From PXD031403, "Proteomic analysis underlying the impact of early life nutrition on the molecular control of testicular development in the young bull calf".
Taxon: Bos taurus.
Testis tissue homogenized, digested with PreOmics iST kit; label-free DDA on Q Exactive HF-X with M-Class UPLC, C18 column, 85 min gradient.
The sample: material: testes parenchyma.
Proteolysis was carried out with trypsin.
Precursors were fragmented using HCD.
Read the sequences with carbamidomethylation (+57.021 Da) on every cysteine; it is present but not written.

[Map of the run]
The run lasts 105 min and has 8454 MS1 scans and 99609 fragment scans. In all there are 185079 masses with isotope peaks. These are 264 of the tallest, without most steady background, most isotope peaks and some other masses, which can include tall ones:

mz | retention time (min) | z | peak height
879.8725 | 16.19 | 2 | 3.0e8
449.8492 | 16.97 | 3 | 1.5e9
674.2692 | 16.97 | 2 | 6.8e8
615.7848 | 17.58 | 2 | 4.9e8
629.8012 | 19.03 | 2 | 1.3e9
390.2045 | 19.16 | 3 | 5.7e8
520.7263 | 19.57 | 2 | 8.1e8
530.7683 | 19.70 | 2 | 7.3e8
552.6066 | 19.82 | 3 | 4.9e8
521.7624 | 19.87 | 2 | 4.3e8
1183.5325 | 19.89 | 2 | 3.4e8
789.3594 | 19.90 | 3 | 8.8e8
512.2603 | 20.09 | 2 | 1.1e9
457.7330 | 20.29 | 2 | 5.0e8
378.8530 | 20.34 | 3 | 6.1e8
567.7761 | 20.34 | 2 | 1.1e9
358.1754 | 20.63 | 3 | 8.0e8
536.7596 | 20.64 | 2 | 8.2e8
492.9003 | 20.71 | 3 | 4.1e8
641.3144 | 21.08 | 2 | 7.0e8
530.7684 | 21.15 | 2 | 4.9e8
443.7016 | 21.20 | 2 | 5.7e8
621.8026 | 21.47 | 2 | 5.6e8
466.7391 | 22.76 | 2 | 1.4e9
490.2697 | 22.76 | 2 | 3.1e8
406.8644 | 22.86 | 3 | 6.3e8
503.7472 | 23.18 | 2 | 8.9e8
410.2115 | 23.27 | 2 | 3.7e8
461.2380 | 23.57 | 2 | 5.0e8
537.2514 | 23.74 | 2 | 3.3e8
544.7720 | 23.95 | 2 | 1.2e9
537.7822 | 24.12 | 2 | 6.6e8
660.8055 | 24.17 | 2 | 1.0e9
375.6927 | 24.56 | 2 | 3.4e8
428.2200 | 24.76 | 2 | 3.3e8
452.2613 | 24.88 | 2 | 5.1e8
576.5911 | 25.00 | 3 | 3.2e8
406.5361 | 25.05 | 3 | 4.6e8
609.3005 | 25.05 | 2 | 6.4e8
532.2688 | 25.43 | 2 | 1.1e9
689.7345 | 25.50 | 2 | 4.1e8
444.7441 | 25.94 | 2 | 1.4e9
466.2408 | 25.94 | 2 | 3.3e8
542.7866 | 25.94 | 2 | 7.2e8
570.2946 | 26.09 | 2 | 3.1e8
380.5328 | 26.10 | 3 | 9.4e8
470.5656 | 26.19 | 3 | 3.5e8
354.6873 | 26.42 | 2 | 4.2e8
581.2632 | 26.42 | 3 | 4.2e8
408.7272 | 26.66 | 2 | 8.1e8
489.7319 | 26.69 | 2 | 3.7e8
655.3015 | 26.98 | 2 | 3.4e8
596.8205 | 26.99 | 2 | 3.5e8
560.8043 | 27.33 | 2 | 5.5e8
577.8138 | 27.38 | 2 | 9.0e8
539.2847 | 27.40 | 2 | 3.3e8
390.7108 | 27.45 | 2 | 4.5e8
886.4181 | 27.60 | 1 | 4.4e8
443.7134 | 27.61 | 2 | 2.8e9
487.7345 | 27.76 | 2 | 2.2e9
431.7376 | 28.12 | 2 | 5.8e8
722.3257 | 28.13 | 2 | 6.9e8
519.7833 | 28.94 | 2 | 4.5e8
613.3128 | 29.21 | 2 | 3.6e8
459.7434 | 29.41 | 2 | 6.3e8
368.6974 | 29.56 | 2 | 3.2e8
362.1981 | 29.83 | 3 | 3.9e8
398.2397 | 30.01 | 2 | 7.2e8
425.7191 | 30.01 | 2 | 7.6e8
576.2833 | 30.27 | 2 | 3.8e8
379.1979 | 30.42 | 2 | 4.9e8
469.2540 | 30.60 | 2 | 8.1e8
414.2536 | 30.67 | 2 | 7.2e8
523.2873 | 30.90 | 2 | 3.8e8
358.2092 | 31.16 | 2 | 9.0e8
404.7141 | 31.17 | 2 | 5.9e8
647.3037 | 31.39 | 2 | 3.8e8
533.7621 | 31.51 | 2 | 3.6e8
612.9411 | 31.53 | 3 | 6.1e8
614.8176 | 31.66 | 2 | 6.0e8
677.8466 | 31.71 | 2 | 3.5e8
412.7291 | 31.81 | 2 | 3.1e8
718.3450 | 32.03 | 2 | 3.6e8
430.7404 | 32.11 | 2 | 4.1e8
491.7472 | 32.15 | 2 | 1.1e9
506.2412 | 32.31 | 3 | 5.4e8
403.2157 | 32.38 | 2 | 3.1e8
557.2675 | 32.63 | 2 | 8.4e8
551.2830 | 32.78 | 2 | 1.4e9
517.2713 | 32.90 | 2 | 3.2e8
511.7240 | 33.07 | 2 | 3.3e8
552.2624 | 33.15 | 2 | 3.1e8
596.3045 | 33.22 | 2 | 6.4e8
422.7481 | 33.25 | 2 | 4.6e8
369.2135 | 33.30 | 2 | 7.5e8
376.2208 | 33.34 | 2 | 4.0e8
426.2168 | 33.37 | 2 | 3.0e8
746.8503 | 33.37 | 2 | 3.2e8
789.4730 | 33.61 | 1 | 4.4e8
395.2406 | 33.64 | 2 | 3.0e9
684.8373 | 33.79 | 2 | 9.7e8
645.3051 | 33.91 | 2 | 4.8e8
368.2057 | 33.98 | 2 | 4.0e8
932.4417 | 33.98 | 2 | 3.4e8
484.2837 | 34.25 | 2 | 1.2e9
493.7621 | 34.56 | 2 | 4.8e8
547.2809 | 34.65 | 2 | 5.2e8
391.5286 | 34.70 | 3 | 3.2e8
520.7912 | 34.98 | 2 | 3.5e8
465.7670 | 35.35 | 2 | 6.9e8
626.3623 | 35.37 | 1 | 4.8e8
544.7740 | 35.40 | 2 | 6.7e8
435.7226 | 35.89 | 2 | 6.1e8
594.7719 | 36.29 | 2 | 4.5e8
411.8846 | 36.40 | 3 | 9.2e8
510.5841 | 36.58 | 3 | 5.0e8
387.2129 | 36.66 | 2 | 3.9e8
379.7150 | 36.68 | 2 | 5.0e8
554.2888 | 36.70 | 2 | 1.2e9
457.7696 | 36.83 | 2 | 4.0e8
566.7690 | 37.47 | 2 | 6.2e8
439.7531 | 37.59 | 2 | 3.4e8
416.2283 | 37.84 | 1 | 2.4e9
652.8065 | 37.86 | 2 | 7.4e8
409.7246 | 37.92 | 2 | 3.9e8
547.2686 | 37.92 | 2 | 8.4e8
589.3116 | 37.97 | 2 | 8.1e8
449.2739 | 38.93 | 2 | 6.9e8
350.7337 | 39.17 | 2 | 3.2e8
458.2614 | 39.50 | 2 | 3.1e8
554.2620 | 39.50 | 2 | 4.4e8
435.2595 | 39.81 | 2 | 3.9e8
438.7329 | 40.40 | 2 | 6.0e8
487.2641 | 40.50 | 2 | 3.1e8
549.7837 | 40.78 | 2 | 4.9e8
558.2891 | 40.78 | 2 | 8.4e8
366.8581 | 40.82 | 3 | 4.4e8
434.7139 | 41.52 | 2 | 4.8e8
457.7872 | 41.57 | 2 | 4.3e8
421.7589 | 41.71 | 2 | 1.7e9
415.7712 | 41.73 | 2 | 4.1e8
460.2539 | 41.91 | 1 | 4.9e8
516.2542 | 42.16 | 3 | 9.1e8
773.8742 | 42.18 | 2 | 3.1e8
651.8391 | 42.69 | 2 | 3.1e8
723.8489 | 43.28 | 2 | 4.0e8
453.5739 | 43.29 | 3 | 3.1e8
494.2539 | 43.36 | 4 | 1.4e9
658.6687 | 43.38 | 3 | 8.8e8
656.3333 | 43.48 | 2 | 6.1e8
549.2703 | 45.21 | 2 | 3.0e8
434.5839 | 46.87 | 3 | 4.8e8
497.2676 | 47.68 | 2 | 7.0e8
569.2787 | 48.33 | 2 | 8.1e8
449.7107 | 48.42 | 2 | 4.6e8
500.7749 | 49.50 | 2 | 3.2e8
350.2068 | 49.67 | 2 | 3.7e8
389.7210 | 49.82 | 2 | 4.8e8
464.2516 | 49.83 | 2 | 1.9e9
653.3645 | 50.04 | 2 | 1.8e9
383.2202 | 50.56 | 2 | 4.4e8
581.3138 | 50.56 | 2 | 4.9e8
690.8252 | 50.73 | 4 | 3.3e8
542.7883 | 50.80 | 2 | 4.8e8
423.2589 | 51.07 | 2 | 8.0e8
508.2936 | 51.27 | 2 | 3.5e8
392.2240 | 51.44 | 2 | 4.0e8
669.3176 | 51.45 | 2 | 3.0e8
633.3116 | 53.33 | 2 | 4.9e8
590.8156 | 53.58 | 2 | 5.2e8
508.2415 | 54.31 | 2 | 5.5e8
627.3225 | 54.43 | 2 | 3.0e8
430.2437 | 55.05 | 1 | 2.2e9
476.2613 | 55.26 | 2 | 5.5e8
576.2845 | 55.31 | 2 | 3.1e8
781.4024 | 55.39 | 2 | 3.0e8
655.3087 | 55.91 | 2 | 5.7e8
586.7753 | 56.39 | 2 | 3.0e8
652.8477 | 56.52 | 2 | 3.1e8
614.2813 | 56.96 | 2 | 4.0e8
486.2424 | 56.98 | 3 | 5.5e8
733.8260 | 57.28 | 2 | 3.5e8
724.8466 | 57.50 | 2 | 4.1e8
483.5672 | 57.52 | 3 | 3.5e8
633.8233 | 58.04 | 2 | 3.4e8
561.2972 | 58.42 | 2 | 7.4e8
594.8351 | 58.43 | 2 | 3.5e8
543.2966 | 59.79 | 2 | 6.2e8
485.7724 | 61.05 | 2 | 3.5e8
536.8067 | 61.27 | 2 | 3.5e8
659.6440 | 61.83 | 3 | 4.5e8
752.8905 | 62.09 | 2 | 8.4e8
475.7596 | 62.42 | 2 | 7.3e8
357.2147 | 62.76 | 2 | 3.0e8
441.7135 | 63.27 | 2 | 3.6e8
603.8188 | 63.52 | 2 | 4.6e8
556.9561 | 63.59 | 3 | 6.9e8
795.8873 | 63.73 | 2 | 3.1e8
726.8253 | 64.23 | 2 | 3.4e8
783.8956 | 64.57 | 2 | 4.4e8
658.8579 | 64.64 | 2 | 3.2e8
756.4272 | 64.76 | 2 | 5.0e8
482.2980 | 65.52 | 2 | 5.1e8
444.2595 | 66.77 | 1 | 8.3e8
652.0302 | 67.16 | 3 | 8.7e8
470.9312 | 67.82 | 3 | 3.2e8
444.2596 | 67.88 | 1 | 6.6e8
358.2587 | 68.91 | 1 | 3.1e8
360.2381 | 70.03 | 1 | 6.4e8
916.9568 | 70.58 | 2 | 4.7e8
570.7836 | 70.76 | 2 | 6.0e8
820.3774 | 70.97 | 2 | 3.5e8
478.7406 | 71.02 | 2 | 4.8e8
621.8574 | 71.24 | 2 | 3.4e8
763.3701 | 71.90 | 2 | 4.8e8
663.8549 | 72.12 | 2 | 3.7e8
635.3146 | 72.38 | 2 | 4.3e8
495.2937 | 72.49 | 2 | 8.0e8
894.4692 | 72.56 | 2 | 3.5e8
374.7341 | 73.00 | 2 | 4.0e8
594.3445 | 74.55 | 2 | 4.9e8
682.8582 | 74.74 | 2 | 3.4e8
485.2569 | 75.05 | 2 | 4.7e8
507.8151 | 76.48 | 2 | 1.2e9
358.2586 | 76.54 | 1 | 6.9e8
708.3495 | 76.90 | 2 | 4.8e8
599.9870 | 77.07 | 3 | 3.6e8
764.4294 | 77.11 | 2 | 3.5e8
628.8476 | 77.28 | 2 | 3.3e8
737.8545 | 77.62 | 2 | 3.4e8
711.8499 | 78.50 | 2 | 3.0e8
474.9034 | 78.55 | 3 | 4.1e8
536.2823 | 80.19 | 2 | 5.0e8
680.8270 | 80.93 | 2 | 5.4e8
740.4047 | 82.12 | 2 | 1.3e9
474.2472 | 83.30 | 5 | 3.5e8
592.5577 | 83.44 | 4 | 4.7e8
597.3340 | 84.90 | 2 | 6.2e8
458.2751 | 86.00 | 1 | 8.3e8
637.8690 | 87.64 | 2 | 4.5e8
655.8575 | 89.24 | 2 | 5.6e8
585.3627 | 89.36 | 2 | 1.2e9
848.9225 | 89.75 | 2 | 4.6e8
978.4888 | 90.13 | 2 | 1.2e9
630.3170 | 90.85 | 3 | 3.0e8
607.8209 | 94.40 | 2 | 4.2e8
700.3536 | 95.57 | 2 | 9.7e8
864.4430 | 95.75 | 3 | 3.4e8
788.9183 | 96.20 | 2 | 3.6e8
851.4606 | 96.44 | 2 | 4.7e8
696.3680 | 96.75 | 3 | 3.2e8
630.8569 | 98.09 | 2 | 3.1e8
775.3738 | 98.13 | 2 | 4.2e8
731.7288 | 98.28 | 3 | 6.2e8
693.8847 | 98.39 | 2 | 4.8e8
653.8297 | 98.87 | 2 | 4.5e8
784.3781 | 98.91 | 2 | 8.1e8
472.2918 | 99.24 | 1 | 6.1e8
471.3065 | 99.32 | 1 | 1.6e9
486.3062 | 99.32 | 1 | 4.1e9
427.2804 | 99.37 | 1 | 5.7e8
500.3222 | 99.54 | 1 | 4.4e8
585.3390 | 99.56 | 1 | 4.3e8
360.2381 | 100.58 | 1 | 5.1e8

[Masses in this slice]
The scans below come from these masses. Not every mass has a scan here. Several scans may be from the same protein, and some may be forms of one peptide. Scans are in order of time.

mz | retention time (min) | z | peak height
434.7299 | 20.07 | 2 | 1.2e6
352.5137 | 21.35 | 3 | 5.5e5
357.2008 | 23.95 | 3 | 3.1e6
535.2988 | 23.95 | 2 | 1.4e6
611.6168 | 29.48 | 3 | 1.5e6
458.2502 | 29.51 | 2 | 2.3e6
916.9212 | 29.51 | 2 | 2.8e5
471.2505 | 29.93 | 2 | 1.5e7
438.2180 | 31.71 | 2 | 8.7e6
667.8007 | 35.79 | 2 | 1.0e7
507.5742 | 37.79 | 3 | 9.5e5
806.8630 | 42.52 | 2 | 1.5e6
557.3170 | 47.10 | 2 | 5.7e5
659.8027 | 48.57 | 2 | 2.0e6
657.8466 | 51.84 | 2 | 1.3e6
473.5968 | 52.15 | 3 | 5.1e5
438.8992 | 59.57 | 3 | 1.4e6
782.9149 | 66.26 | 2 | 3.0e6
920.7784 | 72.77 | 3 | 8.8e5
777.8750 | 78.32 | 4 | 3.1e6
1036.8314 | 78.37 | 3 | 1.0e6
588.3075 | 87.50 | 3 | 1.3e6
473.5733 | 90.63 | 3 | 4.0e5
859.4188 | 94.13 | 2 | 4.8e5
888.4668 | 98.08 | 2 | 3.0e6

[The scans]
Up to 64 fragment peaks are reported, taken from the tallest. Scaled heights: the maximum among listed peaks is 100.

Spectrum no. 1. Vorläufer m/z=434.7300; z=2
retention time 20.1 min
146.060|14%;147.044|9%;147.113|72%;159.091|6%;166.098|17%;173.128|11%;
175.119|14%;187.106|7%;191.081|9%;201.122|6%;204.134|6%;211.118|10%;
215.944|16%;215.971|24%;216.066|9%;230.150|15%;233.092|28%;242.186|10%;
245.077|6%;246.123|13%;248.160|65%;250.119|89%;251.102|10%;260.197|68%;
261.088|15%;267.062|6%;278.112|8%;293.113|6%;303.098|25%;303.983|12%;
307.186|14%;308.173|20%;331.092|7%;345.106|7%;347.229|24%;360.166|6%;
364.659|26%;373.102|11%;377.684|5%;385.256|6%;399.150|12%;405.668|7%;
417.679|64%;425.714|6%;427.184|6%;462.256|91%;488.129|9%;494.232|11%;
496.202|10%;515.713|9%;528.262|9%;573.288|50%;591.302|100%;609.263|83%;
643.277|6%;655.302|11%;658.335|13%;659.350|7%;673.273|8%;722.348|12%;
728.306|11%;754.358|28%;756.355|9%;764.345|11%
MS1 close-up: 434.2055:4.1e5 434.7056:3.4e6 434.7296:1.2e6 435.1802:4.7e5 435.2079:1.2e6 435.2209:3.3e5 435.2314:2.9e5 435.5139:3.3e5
Possible peptides: no reliable match

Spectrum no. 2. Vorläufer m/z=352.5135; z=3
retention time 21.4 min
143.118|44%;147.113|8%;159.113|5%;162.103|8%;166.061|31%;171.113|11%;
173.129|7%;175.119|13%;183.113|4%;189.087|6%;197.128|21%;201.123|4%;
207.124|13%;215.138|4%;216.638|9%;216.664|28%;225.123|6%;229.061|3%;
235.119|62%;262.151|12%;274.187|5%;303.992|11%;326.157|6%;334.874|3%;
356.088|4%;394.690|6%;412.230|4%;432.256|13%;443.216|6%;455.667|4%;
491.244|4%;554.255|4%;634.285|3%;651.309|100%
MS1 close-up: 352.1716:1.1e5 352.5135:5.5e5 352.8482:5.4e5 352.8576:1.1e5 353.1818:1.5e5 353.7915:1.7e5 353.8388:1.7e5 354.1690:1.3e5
Possible peptides:
- AVPHPYESR (99%)
Peak annotations: a(2) at 143.118, b(2) at 171.113, y(1) at 175.119, internal VP at 197.128, internal PH-CO at 207.124, internal PH at 235.119, y(2) at 262.151, y(5)++ at 326.157, y(6)++ at 394.690, y(7)++ at 443.216, y(4) at 554.255, y(5)-NH3 at 634.285, y(5) at 651.309

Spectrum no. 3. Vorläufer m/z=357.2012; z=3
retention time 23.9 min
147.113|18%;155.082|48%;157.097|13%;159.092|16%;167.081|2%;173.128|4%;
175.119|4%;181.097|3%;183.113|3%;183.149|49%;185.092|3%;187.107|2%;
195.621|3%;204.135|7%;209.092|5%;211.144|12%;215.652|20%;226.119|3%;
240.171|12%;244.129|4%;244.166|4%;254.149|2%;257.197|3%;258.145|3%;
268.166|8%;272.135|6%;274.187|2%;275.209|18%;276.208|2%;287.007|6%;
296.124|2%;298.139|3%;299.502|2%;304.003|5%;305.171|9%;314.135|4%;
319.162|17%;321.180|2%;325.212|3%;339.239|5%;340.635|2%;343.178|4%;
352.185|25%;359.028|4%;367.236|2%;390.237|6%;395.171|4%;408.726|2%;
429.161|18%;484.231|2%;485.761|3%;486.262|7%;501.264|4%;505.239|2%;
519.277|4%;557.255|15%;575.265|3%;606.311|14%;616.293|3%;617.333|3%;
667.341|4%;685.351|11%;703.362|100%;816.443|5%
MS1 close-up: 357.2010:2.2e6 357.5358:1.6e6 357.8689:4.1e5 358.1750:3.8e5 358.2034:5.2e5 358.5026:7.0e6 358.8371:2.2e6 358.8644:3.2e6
Possible peptides:
- VGPIPSEDKK (99%)
Peak annotations: y(1) at 147.113, internal GP at 155.082, b(2) at 157.097, internal PS-H2O at 167.081, internal PI-CO at 183.149, internal PS at 185.092, y(3)-NH3++ at 187.107, y(3)++ at 195.621, internal PI at 211.144, internal DK at 244.129, b(3) at 254.149, y(2)-H2O at 257.197, internal GPI at 268.166, y(2) at 275.209, internal PSE-H2O at 296.124, y(8)+++ at 305.171, internal PSE at 314.135, a(4) at 339.239, y(6)-H2O++ at 343.178, y(6)++ at 352.185, b(4) at 367.236, y(3) at 390.237, y(7)++ at 408.726, internal PSED at 429.161, y(9)++ at 485.761, y(4)-H2O at 501.264, y(4) at 519.277, internal PSEDK at 557.255, y(5) at 606.311, y(6)-H2O at 685.351, y(6) at 703.362, y(7) at 816.443

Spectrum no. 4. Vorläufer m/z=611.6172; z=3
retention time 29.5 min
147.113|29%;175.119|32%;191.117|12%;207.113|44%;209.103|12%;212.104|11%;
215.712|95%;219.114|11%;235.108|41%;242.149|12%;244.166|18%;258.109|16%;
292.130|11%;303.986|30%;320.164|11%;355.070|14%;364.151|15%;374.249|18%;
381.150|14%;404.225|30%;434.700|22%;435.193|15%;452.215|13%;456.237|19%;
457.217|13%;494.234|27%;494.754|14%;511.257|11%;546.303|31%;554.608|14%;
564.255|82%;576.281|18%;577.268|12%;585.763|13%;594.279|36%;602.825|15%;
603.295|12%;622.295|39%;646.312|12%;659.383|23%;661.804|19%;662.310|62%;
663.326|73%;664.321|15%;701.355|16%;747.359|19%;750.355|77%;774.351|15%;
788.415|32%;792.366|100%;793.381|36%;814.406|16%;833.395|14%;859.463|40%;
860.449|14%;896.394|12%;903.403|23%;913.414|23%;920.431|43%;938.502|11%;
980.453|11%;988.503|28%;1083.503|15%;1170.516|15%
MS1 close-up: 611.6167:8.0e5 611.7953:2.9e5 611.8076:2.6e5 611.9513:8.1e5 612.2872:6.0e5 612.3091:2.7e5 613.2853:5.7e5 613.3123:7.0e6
Possible peptides:
- NEHLQQYQEVCTQR (99%)
Peak annotations: y(1) at 175.119, internal LQ at 242.149, internal QE at 258.109, internal QY at 292.130, b(3) at 381.150, y(3) at 404.225, b(7)++ at 457.217, b(4) at 494.234, y(4) at 564.255, b(9)++ at 585.763, b(5) at 622.295, y(5) at 663.326, b(6) at 750.355, y(6)-H2O at 774.351, y(6) at 792.366, b(7)-NH3 at 896.394, y(7)-NH3 at 903.403, b(7) at 913.414, y(7) at 920.431, y(8) at 1083.503, b(9) at 1170.516

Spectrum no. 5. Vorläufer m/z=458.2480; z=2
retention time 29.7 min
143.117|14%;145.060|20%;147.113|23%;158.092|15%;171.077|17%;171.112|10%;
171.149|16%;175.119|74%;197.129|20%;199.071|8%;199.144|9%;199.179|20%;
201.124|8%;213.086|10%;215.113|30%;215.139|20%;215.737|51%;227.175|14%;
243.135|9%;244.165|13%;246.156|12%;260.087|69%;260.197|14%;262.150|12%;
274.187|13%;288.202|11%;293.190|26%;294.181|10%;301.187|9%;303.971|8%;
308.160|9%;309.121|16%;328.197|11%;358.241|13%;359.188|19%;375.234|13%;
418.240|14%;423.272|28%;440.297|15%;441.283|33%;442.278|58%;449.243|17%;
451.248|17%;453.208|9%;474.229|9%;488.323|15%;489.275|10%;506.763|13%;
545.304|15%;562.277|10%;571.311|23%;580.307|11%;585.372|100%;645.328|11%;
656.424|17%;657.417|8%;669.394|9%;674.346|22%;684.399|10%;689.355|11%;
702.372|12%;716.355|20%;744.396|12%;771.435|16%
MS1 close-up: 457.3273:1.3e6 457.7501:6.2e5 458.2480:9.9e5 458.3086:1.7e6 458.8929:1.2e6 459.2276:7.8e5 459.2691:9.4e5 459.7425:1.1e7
Possible peptides:
- SGDAPITVR (99%)
Peak annotations: b(2) at 145.060, y(1)-NH3 at 158.092, y(1) at 175.119, b(3) at 260.087, y(2) at 274.187, y(5)++ at 293.190, y(3) at 375.234, precursor-H2O++ at 449.243, y(4) at 488.323, y(5) at 585.372, y(7) at 771.435

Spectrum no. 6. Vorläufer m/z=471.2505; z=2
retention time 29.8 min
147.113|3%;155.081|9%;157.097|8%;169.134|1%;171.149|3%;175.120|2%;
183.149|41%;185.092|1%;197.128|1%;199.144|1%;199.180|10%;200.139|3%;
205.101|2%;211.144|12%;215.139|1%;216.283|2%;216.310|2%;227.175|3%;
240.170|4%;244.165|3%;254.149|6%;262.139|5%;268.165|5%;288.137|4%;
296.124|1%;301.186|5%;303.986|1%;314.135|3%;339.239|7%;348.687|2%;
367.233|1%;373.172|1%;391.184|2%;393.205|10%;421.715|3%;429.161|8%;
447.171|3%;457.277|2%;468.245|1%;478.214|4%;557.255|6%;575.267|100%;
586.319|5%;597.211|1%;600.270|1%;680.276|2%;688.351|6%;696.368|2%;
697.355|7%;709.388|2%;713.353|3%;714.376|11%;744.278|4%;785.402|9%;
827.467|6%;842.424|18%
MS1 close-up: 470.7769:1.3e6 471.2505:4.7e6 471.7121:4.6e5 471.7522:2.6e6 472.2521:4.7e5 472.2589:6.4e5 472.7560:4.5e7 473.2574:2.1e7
Compared with scan 3, this peptide measures about 128.10 Da lighter. Shared peaks include scan 3's b(2), b(3), b(4) and y(1). Shifted by that mass, divided by the ion's charge: scan 3's y(3) to 262.139 (y(2) here), y(4) to 391.184 (y(3) here), y(5) to 478.214 (y(4) here), y(6) to 575.267 (y(5) here), y(6)++ to 288.137 (y(5)++ here).
Possible peptides:
- VGPIPSEDK (99%)
Peak annotations: y(1) at 147.113, internal GP at 155.081, b(2) at 157.097, internal PI-CO at 183.149, internal PS at 185.092, internal PI at 211.144, b(3) at 254.149, y(2) at 262.139, internal GPI at 268.165, y(5)++ at 288.137, internal PSE-H2O at 296.124, internal PSE at 314.135, a(4) at 339.239, b(4) at 367.233, y(3)-H2O at 373.172, y(3) at 391.184, y(7)++ at 393.205, y(8)++ at 421.715, internal PSED at 429.161, y(4) at 478.214, y(5)-H2O at 557.255, y(5) at 575.267, y(6) at 688.351, y(7) at 785.402, y(8) at 842.424
Further peaks fit a co-eluting peptide: ILQEGVGPK, charge 2, m/z 470.78; its peaks: b(2) at 227.175, y(2) at 244.165, y(3) at 301.186, y(5) at 457.277, y(6) at 586.319, y(7) at 714.376, y(8) at 827.467

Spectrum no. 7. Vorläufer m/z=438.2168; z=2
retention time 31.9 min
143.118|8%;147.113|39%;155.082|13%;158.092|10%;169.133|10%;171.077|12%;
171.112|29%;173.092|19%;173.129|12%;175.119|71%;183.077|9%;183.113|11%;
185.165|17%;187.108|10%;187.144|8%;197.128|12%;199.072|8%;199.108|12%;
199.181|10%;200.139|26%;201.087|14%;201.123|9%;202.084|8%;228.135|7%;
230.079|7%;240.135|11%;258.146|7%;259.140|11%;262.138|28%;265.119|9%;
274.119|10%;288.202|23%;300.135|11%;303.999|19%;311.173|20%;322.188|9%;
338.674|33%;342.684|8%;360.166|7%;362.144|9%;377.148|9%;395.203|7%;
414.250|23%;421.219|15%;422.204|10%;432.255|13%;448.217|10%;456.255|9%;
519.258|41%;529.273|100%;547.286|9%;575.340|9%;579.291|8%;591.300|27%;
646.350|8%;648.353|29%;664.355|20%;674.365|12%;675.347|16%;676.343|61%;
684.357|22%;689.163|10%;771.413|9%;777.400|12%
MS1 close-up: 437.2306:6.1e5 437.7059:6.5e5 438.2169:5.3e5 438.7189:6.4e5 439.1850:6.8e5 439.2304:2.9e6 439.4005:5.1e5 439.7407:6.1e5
Possible peptides:
- EAGVAWDK (95%)
Peak annotations: y(1) at 147.113, a(2) at 173.092, b(2)-H2O at 183.077, b(2) at 201.087, y(2) at 262.138, y(3) at 448.217, y(4) at 519.258, y(6) at 675.347

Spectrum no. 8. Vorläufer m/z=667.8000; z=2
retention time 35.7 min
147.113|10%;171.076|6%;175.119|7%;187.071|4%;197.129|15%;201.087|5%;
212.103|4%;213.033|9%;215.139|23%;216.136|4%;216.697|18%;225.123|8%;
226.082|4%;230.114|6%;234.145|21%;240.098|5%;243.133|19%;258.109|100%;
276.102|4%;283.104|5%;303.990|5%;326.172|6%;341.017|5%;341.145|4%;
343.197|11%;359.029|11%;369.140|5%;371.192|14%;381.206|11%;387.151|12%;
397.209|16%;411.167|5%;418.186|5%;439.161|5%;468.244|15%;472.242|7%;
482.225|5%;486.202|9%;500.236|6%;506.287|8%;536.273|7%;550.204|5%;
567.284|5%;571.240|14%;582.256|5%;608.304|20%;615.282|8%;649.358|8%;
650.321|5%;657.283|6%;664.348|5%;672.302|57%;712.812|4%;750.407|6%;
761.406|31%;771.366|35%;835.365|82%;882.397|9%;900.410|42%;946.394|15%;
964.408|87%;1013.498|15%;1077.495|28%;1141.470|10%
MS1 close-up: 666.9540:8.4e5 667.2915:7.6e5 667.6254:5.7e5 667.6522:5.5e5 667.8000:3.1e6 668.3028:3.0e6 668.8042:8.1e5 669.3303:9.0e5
Possible peptides:
- GAEIEYGM[Oxidation]AYSK (99%)
Peak annotations: y(1) at 147.113, internal AE at 201.087, internal EI-CO at 215.139, y(2)-H2O at 216.136, internal EI-H2O at 225.123, a(3) at 230.114, y(2) at 234.145, b(3)-H2O at 240.098, internal EI at 243.133, b(3) at 258.109, internal GM[Oxidation]A at 276.102, a(4) at 343.197, b(4) at 371.192, y(3) at 397.209, y(7)++ at 418.186, internal YGM[Oxidation]A at 439.161, y(4) at 468.244, a(5) at 472.242, b(5)-H2O at 482.225, b(5) at 500.236, y(6)-CH4SO at 608.304, y(5) at 615.282, y(6) at 672.302, y(7)-CH4SO at 771.366, y(7) at 835.365, y(8)-CH4SO at 900.410, y(8)-H2O at 946.394, y(8) at 964.408, y(9)-CH4SO at 1013.498, y(9) at 1077.495

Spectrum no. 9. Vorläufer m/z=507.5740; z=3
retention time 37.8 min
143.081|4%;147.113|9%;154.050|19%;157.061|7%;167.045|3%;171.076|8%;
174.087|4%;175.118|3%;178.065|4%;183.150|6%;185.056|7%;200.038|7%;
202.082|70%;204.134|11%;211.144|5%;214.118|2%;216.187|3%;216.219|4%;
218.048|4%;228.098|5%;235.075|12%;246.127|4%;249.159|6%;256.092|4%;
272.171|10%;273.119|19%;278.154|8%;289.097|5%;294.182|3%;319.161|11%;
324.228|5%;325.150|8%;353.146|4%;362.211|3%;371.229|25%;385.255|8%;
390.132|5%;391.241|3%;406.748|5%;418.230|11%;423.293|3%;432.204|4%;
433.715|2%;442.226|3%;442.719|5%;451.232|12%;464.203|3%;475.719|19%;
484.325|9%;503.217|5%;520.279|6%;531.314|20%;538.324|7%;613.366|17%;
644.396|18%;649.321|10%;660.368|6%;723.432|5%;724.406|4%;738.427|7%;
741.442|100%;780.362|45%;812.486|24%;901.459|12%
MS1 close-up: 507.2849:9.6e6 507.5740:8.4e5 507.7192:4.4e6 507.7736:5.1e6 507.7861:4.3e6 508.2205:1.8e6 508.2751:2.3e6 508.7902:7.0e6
Possible peptides: none found

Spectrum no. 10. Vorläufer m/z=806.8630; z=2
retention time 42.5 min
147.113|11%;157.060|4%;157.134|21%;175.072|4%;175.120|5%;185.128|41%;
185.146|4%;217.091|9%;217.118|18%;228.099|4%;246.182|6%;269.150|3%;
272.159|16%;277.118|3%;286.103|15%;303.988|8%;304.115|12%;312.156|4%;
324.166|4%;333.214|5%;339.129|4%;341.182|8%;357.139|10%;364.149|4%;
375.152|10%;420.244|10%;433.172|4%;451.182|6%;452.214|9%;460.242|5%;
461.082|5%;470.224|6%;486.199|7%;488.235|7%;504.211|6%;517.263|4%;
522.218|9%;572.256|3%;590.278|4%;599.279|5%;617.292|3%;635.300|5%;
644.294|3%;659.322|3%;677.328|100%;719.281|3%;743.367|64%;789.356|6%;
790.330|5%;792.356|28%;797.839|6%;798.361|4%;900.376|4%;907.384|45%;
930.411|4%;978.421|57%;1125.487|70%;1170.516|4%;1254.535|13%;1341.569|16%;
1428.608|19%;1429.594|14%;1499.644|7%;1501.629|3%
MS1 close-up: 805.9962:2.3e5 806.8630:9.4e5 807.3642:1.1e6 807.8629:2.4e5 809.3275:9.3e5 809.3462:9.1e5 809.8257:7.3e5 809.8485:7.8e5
Possible peptides:
- IASSEFADDPCSSVK (99%)
Peak annotations: y(1) at 147.113, internal SS-H2O at 157.060, a(2) at 157.134, internal SS at 175.072, b(2) at 185.128, y(2) at 246.182, b(3) at 272.159, internal EF at 277.118, internal SSE-H2O at 286.103, internal SSE at 304.115, y(3) at 333.214, b(4)-H2O at 341.182, internal SEF at 364.149, internal ASSE at 375.152, y(4) at 420.244, internal SSEF at 451.182, a(5) at 460.242, b(5)-H2O at 470.224, b(5) at 488.235, b(6)-H2O at 617.292, b(6) at 635.300, y(6)-H2O at 659.322, y(6) at 677.328, y(7) at 792.356, y(8) at 907.384, y(9) at 978.421, y(10) at 1125.487, y(11) at 1254.535, y(12) at 1341.569, y(13) at 1428.608, y(14) at 1499.644

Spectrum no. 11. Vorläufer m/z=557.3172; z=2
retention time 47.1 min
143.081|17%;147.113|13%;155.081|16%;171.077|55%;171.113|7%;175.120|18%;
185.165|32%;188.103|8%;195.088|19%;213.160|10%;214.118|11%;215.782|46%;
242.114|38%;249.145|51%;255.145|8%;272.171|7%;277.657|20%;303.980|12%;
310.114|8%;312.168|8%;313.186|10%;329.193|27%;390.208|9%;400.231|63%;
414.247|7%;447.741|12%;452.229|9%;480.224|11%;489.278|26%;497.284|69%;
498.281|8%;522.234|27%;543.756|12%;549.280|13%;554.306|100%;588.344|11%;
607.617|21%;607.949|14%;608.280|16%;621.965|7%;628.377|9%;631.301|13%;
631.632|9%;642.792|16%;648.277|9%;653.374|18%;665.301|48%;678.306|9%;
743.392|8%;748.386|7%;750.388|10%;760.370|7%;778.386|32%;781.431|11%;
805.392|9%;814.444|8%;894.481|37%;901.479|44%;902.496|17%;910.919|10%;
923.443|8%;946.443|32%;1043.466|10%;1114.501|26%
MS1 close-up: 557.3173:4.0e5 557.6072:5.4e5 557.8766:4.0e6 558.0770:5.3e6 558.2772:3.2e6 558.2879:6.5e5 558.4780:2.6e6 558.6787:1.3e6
Possible peptides:
- VLSADTLAAPR (90%)
Peak annotations: y(1) at 175.120, a(2) at 185.165, b(2) at 213.160, y(2)-NH3 at 255.145, y(2) at 272.171, y(4) at 414.247, y(6) at 628.377, y(8) at 814.444, y(9) at 901.479

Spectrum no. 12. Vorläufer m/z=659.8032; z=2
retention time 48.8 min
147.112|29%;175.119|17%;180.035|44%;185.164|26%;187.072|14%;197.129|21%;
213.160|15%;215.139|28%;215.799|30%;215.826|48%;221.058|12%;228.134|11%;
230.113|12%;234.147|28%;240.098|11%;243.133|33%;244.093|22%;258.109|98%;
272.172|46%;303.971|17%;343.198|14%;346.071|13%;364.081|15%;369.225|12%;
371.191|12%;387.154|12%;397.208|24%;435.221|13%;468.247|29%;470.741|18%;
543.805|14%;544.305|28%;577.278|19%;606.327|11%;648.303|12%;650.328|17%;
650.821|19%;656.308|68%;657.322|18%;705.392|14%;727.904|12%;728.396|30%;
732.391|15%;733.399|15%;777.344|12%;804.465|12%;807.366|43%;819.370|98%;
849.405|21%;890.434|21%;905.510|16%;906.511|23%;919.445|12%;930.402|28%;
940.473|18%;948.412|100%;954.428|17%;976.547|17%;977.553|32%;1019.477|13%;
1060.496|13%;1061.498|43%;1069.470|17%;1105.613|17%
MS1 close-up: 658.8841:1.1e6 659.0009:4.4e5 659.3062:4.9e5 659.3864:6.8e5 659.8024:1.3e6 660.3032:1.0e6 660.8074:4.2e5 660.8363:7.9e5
Against scan 8, this peptide measures about 15.99 Da lighter. Recurring here: that scan's b(3), b(4), y(1), y(2), y(3) and y(4). Moved by the same mass: scan 8's y(6) to 656.308, y(7) to 819.370, y(8) to 948.412, y(9) to 1061.498.
Possible peptides:
- GAEIEYGMAYSK (99%)
Peak annotations: y(1) at 147.112, a(3) at 230.113, y(2) at 234.147, b(3)-H2O at 240.098, b(3) at 258.109, a(4) at 343.198, b(4) at 371.191, y(3) at 397.208, y(4) at 468.247, y(6) at 656.308, y(7) at 819.370, y(8)-H2O at 930.402, y(8) at 948.412, y(9) at 1061.498

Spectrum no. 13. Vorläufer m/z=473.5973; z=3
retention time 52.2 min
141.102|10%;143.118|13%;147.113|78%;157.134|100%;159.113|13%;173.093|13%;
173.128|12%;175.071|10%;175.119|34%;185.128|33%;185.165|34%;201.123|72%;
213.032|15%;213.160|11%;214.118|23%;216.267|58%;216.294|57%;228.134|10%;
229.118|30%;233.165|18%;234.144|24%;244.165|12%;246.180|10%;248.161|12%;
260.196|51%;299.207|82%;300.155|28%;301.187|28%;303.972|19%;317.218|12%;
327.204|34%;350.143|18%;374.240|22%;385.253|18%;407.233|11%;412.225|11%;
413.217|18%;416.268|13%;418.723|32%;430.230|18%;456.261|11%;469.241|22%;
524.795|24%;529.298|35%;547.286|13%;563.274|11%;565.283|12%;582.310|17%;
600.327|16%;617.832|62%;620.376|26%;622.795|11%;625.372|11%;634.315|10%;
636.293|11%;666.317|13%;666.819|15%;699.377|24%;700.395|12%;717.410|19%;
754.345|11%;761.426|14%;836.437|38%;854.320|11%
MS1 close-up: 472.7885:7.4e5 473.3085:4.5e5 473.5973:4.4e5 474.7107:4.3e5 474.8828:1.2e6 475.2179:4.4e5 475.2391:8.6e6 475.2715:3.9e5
Possible peptides:
- ALADLVHSHLQSK (99%)
Peak annotations: y(1) at 147.113, a(2) at 157.134, y(3)-NH3++ at 173.093, b(2) at 185.128, y(2) at 234.144, internal LAD at 300.155, y(11)+++ at 412.225, y(7)++ at 418.723, y(9)++ at 524.795, b(10)++ at 529.298, y(10)++ at 582.310, y(11)++ at 617.832, y(6) at 699.377, y(7) at 836.437

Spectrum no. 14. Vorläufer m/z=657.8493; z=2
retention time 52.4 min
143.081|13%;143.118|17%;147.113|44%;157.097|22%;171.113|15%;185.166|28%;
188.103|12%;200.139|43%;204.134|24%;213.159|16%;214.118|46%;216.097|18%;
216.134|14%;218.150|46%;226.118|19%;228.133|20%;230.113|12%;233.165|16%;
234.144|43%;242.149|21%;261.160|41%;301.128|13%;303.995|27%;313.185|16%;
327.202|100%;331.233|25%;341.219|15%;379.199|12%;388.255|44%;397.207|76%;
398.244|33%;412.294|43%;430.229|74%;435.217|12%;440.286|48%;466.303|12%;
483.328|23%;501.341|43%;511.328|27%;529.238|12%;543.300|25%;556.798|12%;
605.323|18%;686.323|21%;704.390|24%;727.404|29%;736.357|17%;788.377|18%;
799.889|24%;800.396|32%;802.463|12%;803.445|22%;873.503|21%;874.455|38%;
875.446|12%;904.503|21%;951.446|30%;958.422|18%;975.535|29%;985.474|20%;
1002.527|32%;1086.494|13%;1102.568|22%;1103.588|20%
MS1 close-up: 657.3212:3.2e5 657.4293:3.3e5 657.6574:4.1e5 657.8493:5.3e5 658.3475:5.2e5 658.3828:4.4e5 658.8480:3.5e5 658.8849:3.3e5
Possible peptides:
- AAAVQADDVDVLK (90%)
Peak annotations: b(2) at 143.081, y(1) at 147.113, b(3) at 214.118, b(4) at 313.185, y(8) at 874.455, y(9)-NH3 at 985.474, y(9) at 1002.527
Further peaks fit a co-eluting peptide: VLQATVVAVGSGSK, charge 2, m/z 658.38; its peaks: b(2) at 213.159, y(2) at 234.144, b(3) at 341.219, y(5) at 435.217, y(7) at 605.323, y(8) at 704.390, y(10) at 904.503

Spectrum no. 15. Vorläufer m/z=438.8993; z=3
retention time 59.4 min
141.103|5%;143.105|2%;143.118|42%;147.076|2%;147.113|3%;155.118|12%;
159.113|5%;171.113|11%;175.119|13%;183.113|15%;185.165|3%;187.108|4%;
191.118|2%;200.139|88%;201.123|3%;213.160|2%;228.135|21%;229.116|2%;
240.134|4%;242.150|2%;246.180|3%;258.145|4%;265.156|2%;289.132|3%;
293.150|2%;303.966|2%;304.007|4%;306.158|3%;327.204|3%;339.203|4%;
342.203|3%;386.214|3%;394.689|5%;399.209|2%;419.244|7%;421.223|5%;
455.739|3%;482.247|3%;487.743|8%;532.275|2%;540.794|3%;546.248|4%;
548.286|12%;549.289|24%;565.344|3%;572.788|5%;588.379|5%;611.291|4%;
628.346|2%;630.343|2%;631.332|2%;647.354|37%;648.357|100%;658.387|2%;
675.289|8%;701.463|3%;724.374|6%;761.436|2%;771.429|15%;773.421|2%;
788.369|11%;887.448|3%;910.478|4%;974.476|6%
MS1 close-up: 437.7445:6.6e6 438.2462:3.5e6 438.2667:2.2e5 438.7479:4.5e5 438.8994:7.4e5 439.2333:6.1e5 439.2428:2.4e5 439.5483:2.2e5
Possible peptides:
- GIGISVLEM[Oxidation]SHR (99%)
Peak annotations: a(2) at 143.118, b(2) at 171.113, y(1) at 175.119, a(3) at 200.139, b(3) at 228.135, internal GIS-H2O at 240.134, internal GIS at 258.145, internal VLE at 342.203, y(6)++ at 394.689, y(3) at 399.209, y(8)-CH4SO++ at 455.739, y(4)-CH4SO at 482.247, y(8)++ at 487.743, y(10)-CH4SO++ at 540.794, y(4) at 546.248, y(10)++ at 572.788, y(5)-CH4SO at 611.291, y(5) at 675.289, y(6)-CH4SO at 724.374, y(6) at 788.369, y(7) at 887.448, y(8)-CH4SO at 910.478, y(8) at 974.476
Further peaks fit a co-eluting peptide: NIVELMR, charge 2, m/z 437.74; its peaks: y(2) at 306.158, b(3) at 327.204, y(3) at 419.244, y(4) at 548.286, y(5) at 647.354

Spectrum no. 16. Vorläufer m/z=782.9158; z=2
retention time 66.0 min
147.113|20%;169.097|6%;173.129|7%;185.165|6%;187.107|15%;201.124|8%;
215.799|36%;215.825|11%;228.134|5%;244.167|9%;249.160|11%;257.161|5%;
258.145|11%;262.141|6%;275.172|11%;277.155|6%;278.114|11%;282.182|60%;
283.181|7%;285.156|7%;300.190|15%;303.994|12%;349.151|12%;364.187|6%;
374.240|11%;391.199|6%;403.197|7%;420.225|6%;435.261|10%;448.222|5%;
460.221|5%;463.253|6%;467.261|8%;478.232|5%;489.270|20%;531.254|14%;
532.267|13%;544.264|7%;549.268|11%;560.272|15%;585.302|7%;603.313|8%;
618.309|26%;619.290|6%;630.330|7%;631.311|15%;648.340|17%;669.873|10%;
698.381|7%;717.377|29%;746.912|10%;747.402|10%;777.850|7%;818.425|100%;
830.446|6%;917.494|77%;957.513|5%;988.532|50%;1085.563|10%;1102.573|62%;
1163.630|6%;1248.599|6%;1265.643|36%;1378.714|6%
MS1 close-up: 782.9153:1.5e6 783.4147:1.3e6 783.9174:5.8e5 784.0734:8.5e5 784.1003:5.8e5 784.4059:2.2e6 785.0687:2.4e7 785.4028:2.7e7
Possible peptides:
- VSLYNAVTVEDVQK (99%)
Peak annotations: y(1) at 147.113, b(2)-H2O at 169.097, internal SL-CO at 173.129, b(2) at 187.107, internal SL at 201.124, internal VQ at 228.134, internal LY-CO at 249.160, y(2)-H2O at 257.161, y(2)-NH3 at 258.145, y(2) at 275.172, internal LY at 277.155, internal YN at 278.114, b(3)-H2O at 282.182, internal NAV at 285.156, b(3) at 300.190, internal YNA at 349.151, internal SLY at 364.187, y(3) at 374.240, internal LYN at 391.199, a(4) at 435.261, internal YNAV at 448.222, b(4) at 463.253, internal SLYN at 478.232, y(4) at 489.270, b(5)-NH3 at 560.272, y(5) at 618.309, b(6)-H2O at 630.330, b(6)-NH3 at 631.311, b(6) at 648.340, y(6) at 717.377, b(7) at 747.402, y(7) at 818.425, b(8)-H2O at 830.446, y(8) at 917.494, y(9) at 988.532, y(10) at 1102.573, y(11)-NH3 at 1248.599, y(11) at 1265.643, y(12) at 1378.714

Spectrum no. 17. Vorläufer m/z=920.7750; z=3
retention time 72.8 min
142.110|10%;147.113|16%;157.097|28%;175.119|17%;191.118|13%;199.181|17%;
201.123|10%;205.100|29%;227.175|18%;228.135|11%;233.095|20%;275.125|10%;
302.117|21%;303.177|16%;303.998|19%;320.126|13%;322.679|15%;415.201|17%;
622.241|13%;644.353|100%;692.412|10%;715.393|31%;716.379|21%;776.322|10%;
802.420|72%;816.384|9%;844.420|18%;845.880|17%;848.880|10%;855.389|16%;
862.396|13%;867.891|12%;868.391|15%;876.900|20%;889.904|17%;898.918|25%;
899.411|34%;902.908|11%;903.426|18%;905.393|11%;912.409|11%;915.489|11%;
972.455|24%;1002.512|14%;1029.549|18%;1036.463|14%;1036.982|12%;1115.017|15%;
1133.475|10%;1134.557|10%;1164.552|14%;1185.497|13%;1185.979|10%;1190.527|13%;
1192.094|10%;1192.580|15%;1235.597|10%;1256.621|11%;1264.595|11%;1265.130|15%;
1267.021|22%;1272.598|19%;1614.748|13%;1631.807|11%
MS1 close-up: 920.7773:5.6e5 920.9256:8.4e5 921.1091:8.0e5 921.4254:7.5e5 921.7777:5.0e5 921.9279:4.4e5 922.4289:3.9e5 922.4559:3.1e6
Possible peptides:
- TMSIVSYNHLGNNDGQNLSAPPQFR (90%)
Peak annotations: y(1) at 175.119, a(2) at 205.100, b(2) at 233.095, b(3)-H2O at 302.117, b(3) at 320.126, y(5)++ at 322.679, b(4)-H2O at 415.201, y(5) at 644.353, y(6) at 715.393, y(7) at 802.420, y(8) at 915.489, y(9) at 1029.549, y(20)++ at 1115.017, y(21)++ at 1164.552, y(23)++ at 1264.595, y(15) at 1614.748

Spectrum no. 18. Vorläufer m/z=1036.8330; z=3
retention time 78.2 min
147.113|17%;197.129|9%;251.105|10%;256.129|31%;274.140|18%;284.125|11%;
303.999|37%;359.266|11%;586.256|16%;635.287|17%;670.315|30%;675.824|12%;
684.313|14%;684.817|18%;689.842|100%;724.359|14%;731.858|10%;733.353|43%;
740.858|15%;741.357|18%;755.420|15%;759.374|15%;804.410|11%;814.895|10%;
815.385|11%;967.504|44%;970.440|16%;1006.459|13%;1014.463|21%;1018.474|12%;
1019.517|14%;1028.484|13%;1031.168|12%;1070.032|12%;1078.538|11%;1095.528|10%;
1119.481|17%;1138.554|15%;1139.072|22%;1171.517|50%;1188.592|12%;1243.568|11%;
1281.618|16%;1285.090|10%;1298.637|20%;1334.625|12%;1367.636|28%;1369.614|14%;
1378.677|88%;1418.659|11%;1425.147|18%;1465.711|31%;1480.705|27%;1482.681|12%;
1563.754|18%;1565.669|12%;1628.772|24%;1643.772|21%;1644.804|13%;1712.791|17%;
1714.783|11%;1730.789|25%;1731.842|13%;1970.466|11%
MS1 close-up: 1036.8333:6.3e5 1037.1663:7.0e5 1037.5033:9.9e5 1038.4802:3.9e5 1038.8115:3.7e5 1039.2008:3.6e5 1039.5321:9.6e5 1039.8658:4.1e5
Possible peptides:
- SSVVDDMVHSNPVLYSPGEQPDHCVVIK (99%)
Peak annotations: y(1) at 147.113, internal PV at 197.129, internal YS at 251.105, b(3)-H2O at 256.129, b(3) at 274.140, internal PGE at 284.125, y(3) at 359.266, b(11)++ at 586.256, b(13)++ at 684.313, b(13)++ M+1 at 684.817, y(12)++ at 689.842, y(13)-H2O++ at 724.359, b(14)-H2O++ at 731.858, y(13)++ at 733.353, b(14)++ at 740.858, b(14)++ M+1 at 741.357, y(6) at 755.420, y(14)++ at 814.895, y(8) at 967.504, b(9) at 970.440, precursor-NH3+++ at 1031.168, y(19)++ at 1070.032, y(9)-NH3 at 1078.538, y(20)++ at 1138.554, b(11) at 1171.517, y(11) at 1281.618, b(13) at 1367.636, y(12) at 1378.677, b(26)++ at 1425.147, y(13) at 1465.711, b(14) at 1480.705, y(14) at 1628.772, b(15) at 1643.772, b(16)-H2O at 1712.791, b(16) at 1730.789

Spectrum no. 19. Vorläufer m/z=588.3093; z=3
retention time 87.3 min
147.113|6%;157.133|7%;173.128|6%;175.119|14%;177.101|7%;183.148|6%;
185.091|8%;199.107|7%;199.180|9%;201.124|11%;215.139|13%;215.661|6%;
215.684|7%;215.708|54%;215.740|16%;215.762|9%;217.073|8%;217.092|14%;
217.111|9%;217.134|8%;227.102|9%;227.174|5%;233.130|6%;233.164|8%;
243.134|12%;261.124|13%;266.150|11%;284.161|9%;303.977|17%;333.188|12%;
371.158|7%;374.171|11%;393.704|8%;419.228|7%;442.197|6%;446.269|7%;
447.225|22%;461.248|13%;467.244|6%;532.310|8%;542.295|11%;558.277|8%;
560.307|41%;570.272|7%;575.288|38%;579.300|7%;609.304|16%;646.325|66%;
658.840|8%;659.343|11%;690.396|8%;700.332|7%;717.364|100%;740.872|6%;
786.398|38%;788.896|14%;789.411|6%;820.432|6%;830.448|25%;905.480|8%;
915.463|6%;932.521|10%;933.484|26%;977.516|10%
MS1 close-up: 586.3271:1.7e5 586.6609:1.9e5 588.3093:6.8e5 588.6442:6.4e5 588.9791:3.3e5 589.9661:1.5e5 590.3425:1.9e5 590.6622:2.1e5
Possible peptides:
- PSVYIPEFIAANQSAR (99%)
Peak annotations: y(1) at 175.119, b(2) at 185.091, internal PE-CO at 199.107, internal PE at 227.102, b(3)-H2O at 266.150, b(3) at 284.161, y(3) at 333.188, internal PEF at 374.171, a(4) at 419.228, b(4) at 447.225, y(4) at 461.248, a(5) at 532.310, b(5)-H2O at 542.295, b(5) at 560.307, y(5) at 575.288, y(6) at 646.325, y(7)-NH3 at 700.332, y(7) at 717.364, b(7) at 786.398, y(8) at 830.448, a(8) at 905.480, b(8)-H2O at 915.463, b(8) at 933.484, y(9) at 977.516

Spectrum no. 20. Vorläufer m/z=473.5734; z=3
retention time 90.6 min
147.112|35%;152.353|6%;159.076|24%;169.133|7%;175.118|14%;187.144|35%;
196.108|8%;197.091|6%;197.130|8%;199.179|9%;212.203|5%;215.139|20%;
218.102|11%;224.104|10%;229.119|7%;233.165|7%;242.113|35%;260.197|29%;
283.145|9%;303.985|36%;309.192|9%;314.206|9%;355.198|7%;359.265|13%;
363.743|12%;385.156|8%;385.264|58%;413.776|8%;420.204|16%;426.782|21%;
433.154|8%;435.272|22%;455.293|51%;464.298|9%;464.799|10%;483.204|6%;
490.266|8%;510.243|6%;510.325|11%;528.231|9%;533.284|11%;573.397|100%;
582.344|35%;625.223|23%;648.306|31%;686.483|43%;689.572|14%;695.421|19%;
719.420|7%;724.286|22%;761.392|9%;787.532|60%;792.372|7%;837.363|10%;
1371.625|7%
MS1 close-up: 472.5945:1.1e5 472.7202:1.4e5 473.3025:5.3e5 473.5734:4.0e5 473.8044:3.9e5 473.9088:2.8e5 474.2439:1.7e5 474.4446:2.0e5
Possible peptides:
- ADHGDEVLFLFR (90%)
Peak annotations: a(2) at 159.076, y(1) at 175.118, y(3) at 435.272, y(4) at 582.344, b(6) at 625.223, y(5) at 695.421, b(7) at 724.286, b(8) at 837.363
Further peaks fit a co-eluting peptide: GTTITLVLK, charge 2, m/z 473.30; its peaks: y(1) at 147.112, y(2) at 260.197, y(3) at 359.265, y(5) at 573.397, y(6) at 686.483, y(7) at 787.532

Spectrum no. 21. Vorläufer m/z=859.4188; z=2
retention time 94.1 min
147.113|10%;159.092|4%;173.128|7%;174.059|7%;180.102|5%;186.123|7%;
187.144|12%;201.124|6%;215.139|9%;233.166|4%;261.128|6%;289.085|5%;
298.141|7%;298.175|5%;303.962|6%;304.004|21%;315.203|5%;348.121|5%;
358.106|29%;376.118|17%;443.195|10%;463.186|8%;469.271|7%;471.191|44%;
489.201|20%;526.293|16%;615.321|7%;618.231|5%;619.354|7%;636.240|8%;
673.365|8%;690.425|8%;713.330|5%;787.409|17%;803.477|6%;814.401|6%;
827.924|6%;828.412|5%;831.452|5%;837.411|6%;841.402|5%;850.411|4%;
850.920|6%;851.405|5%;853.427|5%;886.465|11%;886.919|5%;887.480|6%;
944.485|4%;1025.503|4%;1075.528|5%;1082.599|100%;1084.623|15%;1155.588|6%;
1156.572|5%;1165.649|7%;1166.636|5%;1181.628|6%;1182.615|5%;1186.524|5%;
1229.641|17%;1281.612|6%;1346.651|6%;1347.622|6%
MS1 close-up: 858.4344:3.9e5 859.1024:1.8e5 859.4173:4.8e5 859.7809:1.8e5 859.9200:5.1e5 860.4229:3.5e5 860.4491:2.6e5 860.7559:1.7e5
Possible peptides:
- [Acetyl]-MDSLM[Oxidation]PVVNFGPGPAK (99%)
Peak annotations: y(1) at 147.113, b(1) at 174.059, y(2)-NH3 at 201.124, internal LM[Oxidation] at 261.128, b(2) at 289.085, y(3)-NH3 at 298.175, y(3) at 315.203, a(3) at 348.121, b(3)-H2O at 358.106, b(3) at 376.118, internal DSLM[Oxidation] at 463.186, y(5) at 469.271, b(4)-H2O at 471.191, b(4) at 489.201, y(6) at 526.293, y(12)++ at 615.321, b(5)-H2O at 618.231, b(5) at 636.240, y(7) at 673.365, y(8) at 787.409, precursor-H2O++ at 850.411, precursor-H2O++ M+1 at 850.920, y(11) at 1082.599, y(12) at 1229.641

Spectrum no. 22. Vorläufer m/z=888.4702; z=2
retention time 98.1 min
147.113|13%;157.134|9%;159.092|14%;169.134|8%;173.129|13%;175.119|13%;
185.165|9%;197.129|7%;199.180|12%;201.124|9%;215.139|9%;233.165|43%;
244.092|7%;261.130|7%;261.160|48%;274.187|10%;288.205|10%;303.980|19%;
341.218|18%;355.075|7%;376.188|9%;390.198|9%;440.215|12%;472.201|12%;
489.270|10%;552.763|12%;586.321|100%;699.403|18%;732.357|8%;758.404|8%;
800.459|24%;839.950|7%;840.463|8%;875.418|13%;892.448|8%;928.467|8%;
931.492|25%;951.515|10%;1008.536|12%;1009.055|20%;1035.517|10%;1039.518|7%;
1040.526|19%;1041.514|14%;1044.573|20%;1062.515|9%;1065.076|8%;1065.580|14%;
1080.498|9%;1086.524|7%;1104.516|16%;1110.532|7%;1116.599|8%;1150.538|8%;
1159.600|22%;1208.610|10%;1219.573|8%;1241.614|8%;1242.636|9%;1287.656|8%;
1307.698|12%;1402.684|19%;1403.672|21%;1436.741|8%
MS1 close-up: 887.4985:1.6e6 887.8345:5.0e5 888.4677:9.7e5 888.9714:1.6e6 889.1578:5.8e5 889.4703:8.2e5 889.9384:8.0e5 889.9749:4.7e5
Possible peptides:
- LFLDQDLMTLPVQDK (99%)
Peak annotations: y(1) at 147.113, internal PV-CO at 169.134, internal PV at 197.129, internal TL at 215.139, a(2) at 233.165, internal DQ at 244.092, b(2) at 261.160, internal FLD at 376.188, y(3) at 390.198, internal PVQD at 440.215, internal LDQD at 472.201, b(4) at 489.270, y(5) at 586.321, y(6) at 699.403, b(6) at 732.357, y(7) at 800.459, y(8) at 931.492, y(9) at 1044.573, y(10) at 1159.600, b(11) at 1287.656, y(12) at 1402.684

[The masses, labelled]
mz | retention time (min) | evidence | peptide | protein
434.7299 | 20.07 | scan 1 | unlabelled | -
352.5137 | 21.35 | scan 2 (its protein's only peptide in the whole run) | AVPHPYESR | ATXN1 (rests on one peptide)
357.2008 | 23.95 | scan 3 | VGPIPSEDKK | FMR1
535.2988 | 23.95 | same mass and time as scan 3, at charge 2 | VGPIPSEDKK | FMR1
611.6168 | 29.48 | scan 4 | NEHLQQYQEVCTQR | FKBP15
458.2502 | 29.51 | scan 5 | SGDAPITVR | SFXN3
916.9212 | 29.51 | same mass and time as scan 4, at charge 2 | NEHLQQYQEVCTQR | FKBP15
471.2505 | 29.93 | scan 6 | VGPIPSEDK | FMR1
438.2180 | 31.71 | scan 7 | EAGVAWDK | INTS1
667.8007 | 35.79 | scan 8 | GAEIEYGM[Oxidation]AYSK | MYDGF
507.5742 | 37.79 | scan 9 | unlabelled | -
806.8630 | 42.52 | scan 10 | IASSEFADDPCSSVK | CTNNA2
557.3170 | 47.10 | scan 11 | VLSADTLAAPR | RALGAPA2
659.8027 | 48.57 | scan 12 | GAEIEYGMAYSK | MYDGF
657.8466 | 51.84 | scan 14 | AAAVQADDVDVLK | INTS1
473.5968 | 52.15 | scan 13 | ALADLVHSHLQSK | FECH
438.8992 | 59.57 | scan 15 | GIGISVLEM[Oxidation]SHR | PSAT1
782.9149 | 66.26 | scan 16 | VSLYNAVTVEDVQK | PSAT1
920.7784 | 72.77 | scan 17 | TMSIVSYNHLGNNDGQNLSAPPQFR | ISYNA1
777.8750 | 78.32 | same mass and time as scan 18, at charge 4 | SSVVDDMVHSNPVLYSPGEQPDHCVVIK | ISYNA1
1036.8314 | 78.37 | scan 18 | SSVVDDMVHSNPVLYSPGEQPDHCVVIK | ISYNA1
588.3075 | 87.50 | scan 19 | PSVYIPEFIAANQSAR | ISYNA1
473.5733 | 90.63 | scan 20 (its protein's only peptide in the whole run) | ADHGDEVLFLFR | CES2 (rests on one peptide)
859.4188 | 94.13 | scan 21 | [Acetyl]-MDSLM[Oxidation]PVVNFGPGPAK | PSAT1
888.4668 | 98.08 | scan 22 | LFLDQDLMTLPVQDK | FECH

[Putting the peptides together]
- Scans 3 and 6: 2 peptides of Fragile X messenger ribonucleoprotein 1 (FMR1, A0A3Q1LTC7). These scans cover residues 533-542 of its 820 residues.
- Scans 7 and 14: 2 peptides of Integrator complex subunit 1 (INTS1, A0AAA9TV32). These scans cover residues 559-566 and 683-695 of its 2189 residues.
- Scans 13 and 22: 2 peptides of Ferrochelatase, mitochondrial (FECH, P22600). These scans cover residues 85-99 and 373-385 of its 416 residues.
- Scans 15, 16 and 21: 3 peptides of Phosphoserine aminotransferase (PSAT1, A0A3S5ZPF7). These scans cover residues 69-84, 102-113 and 411-424 of its 438 residues.
- Scans 17, 18 and 19: 3 peptides of Inositol-3-phosphate synthase 1 (ISYNA1, Q2NL29). These scans cover residues 176-191, 326-350 and 357-384 of its 557 residues.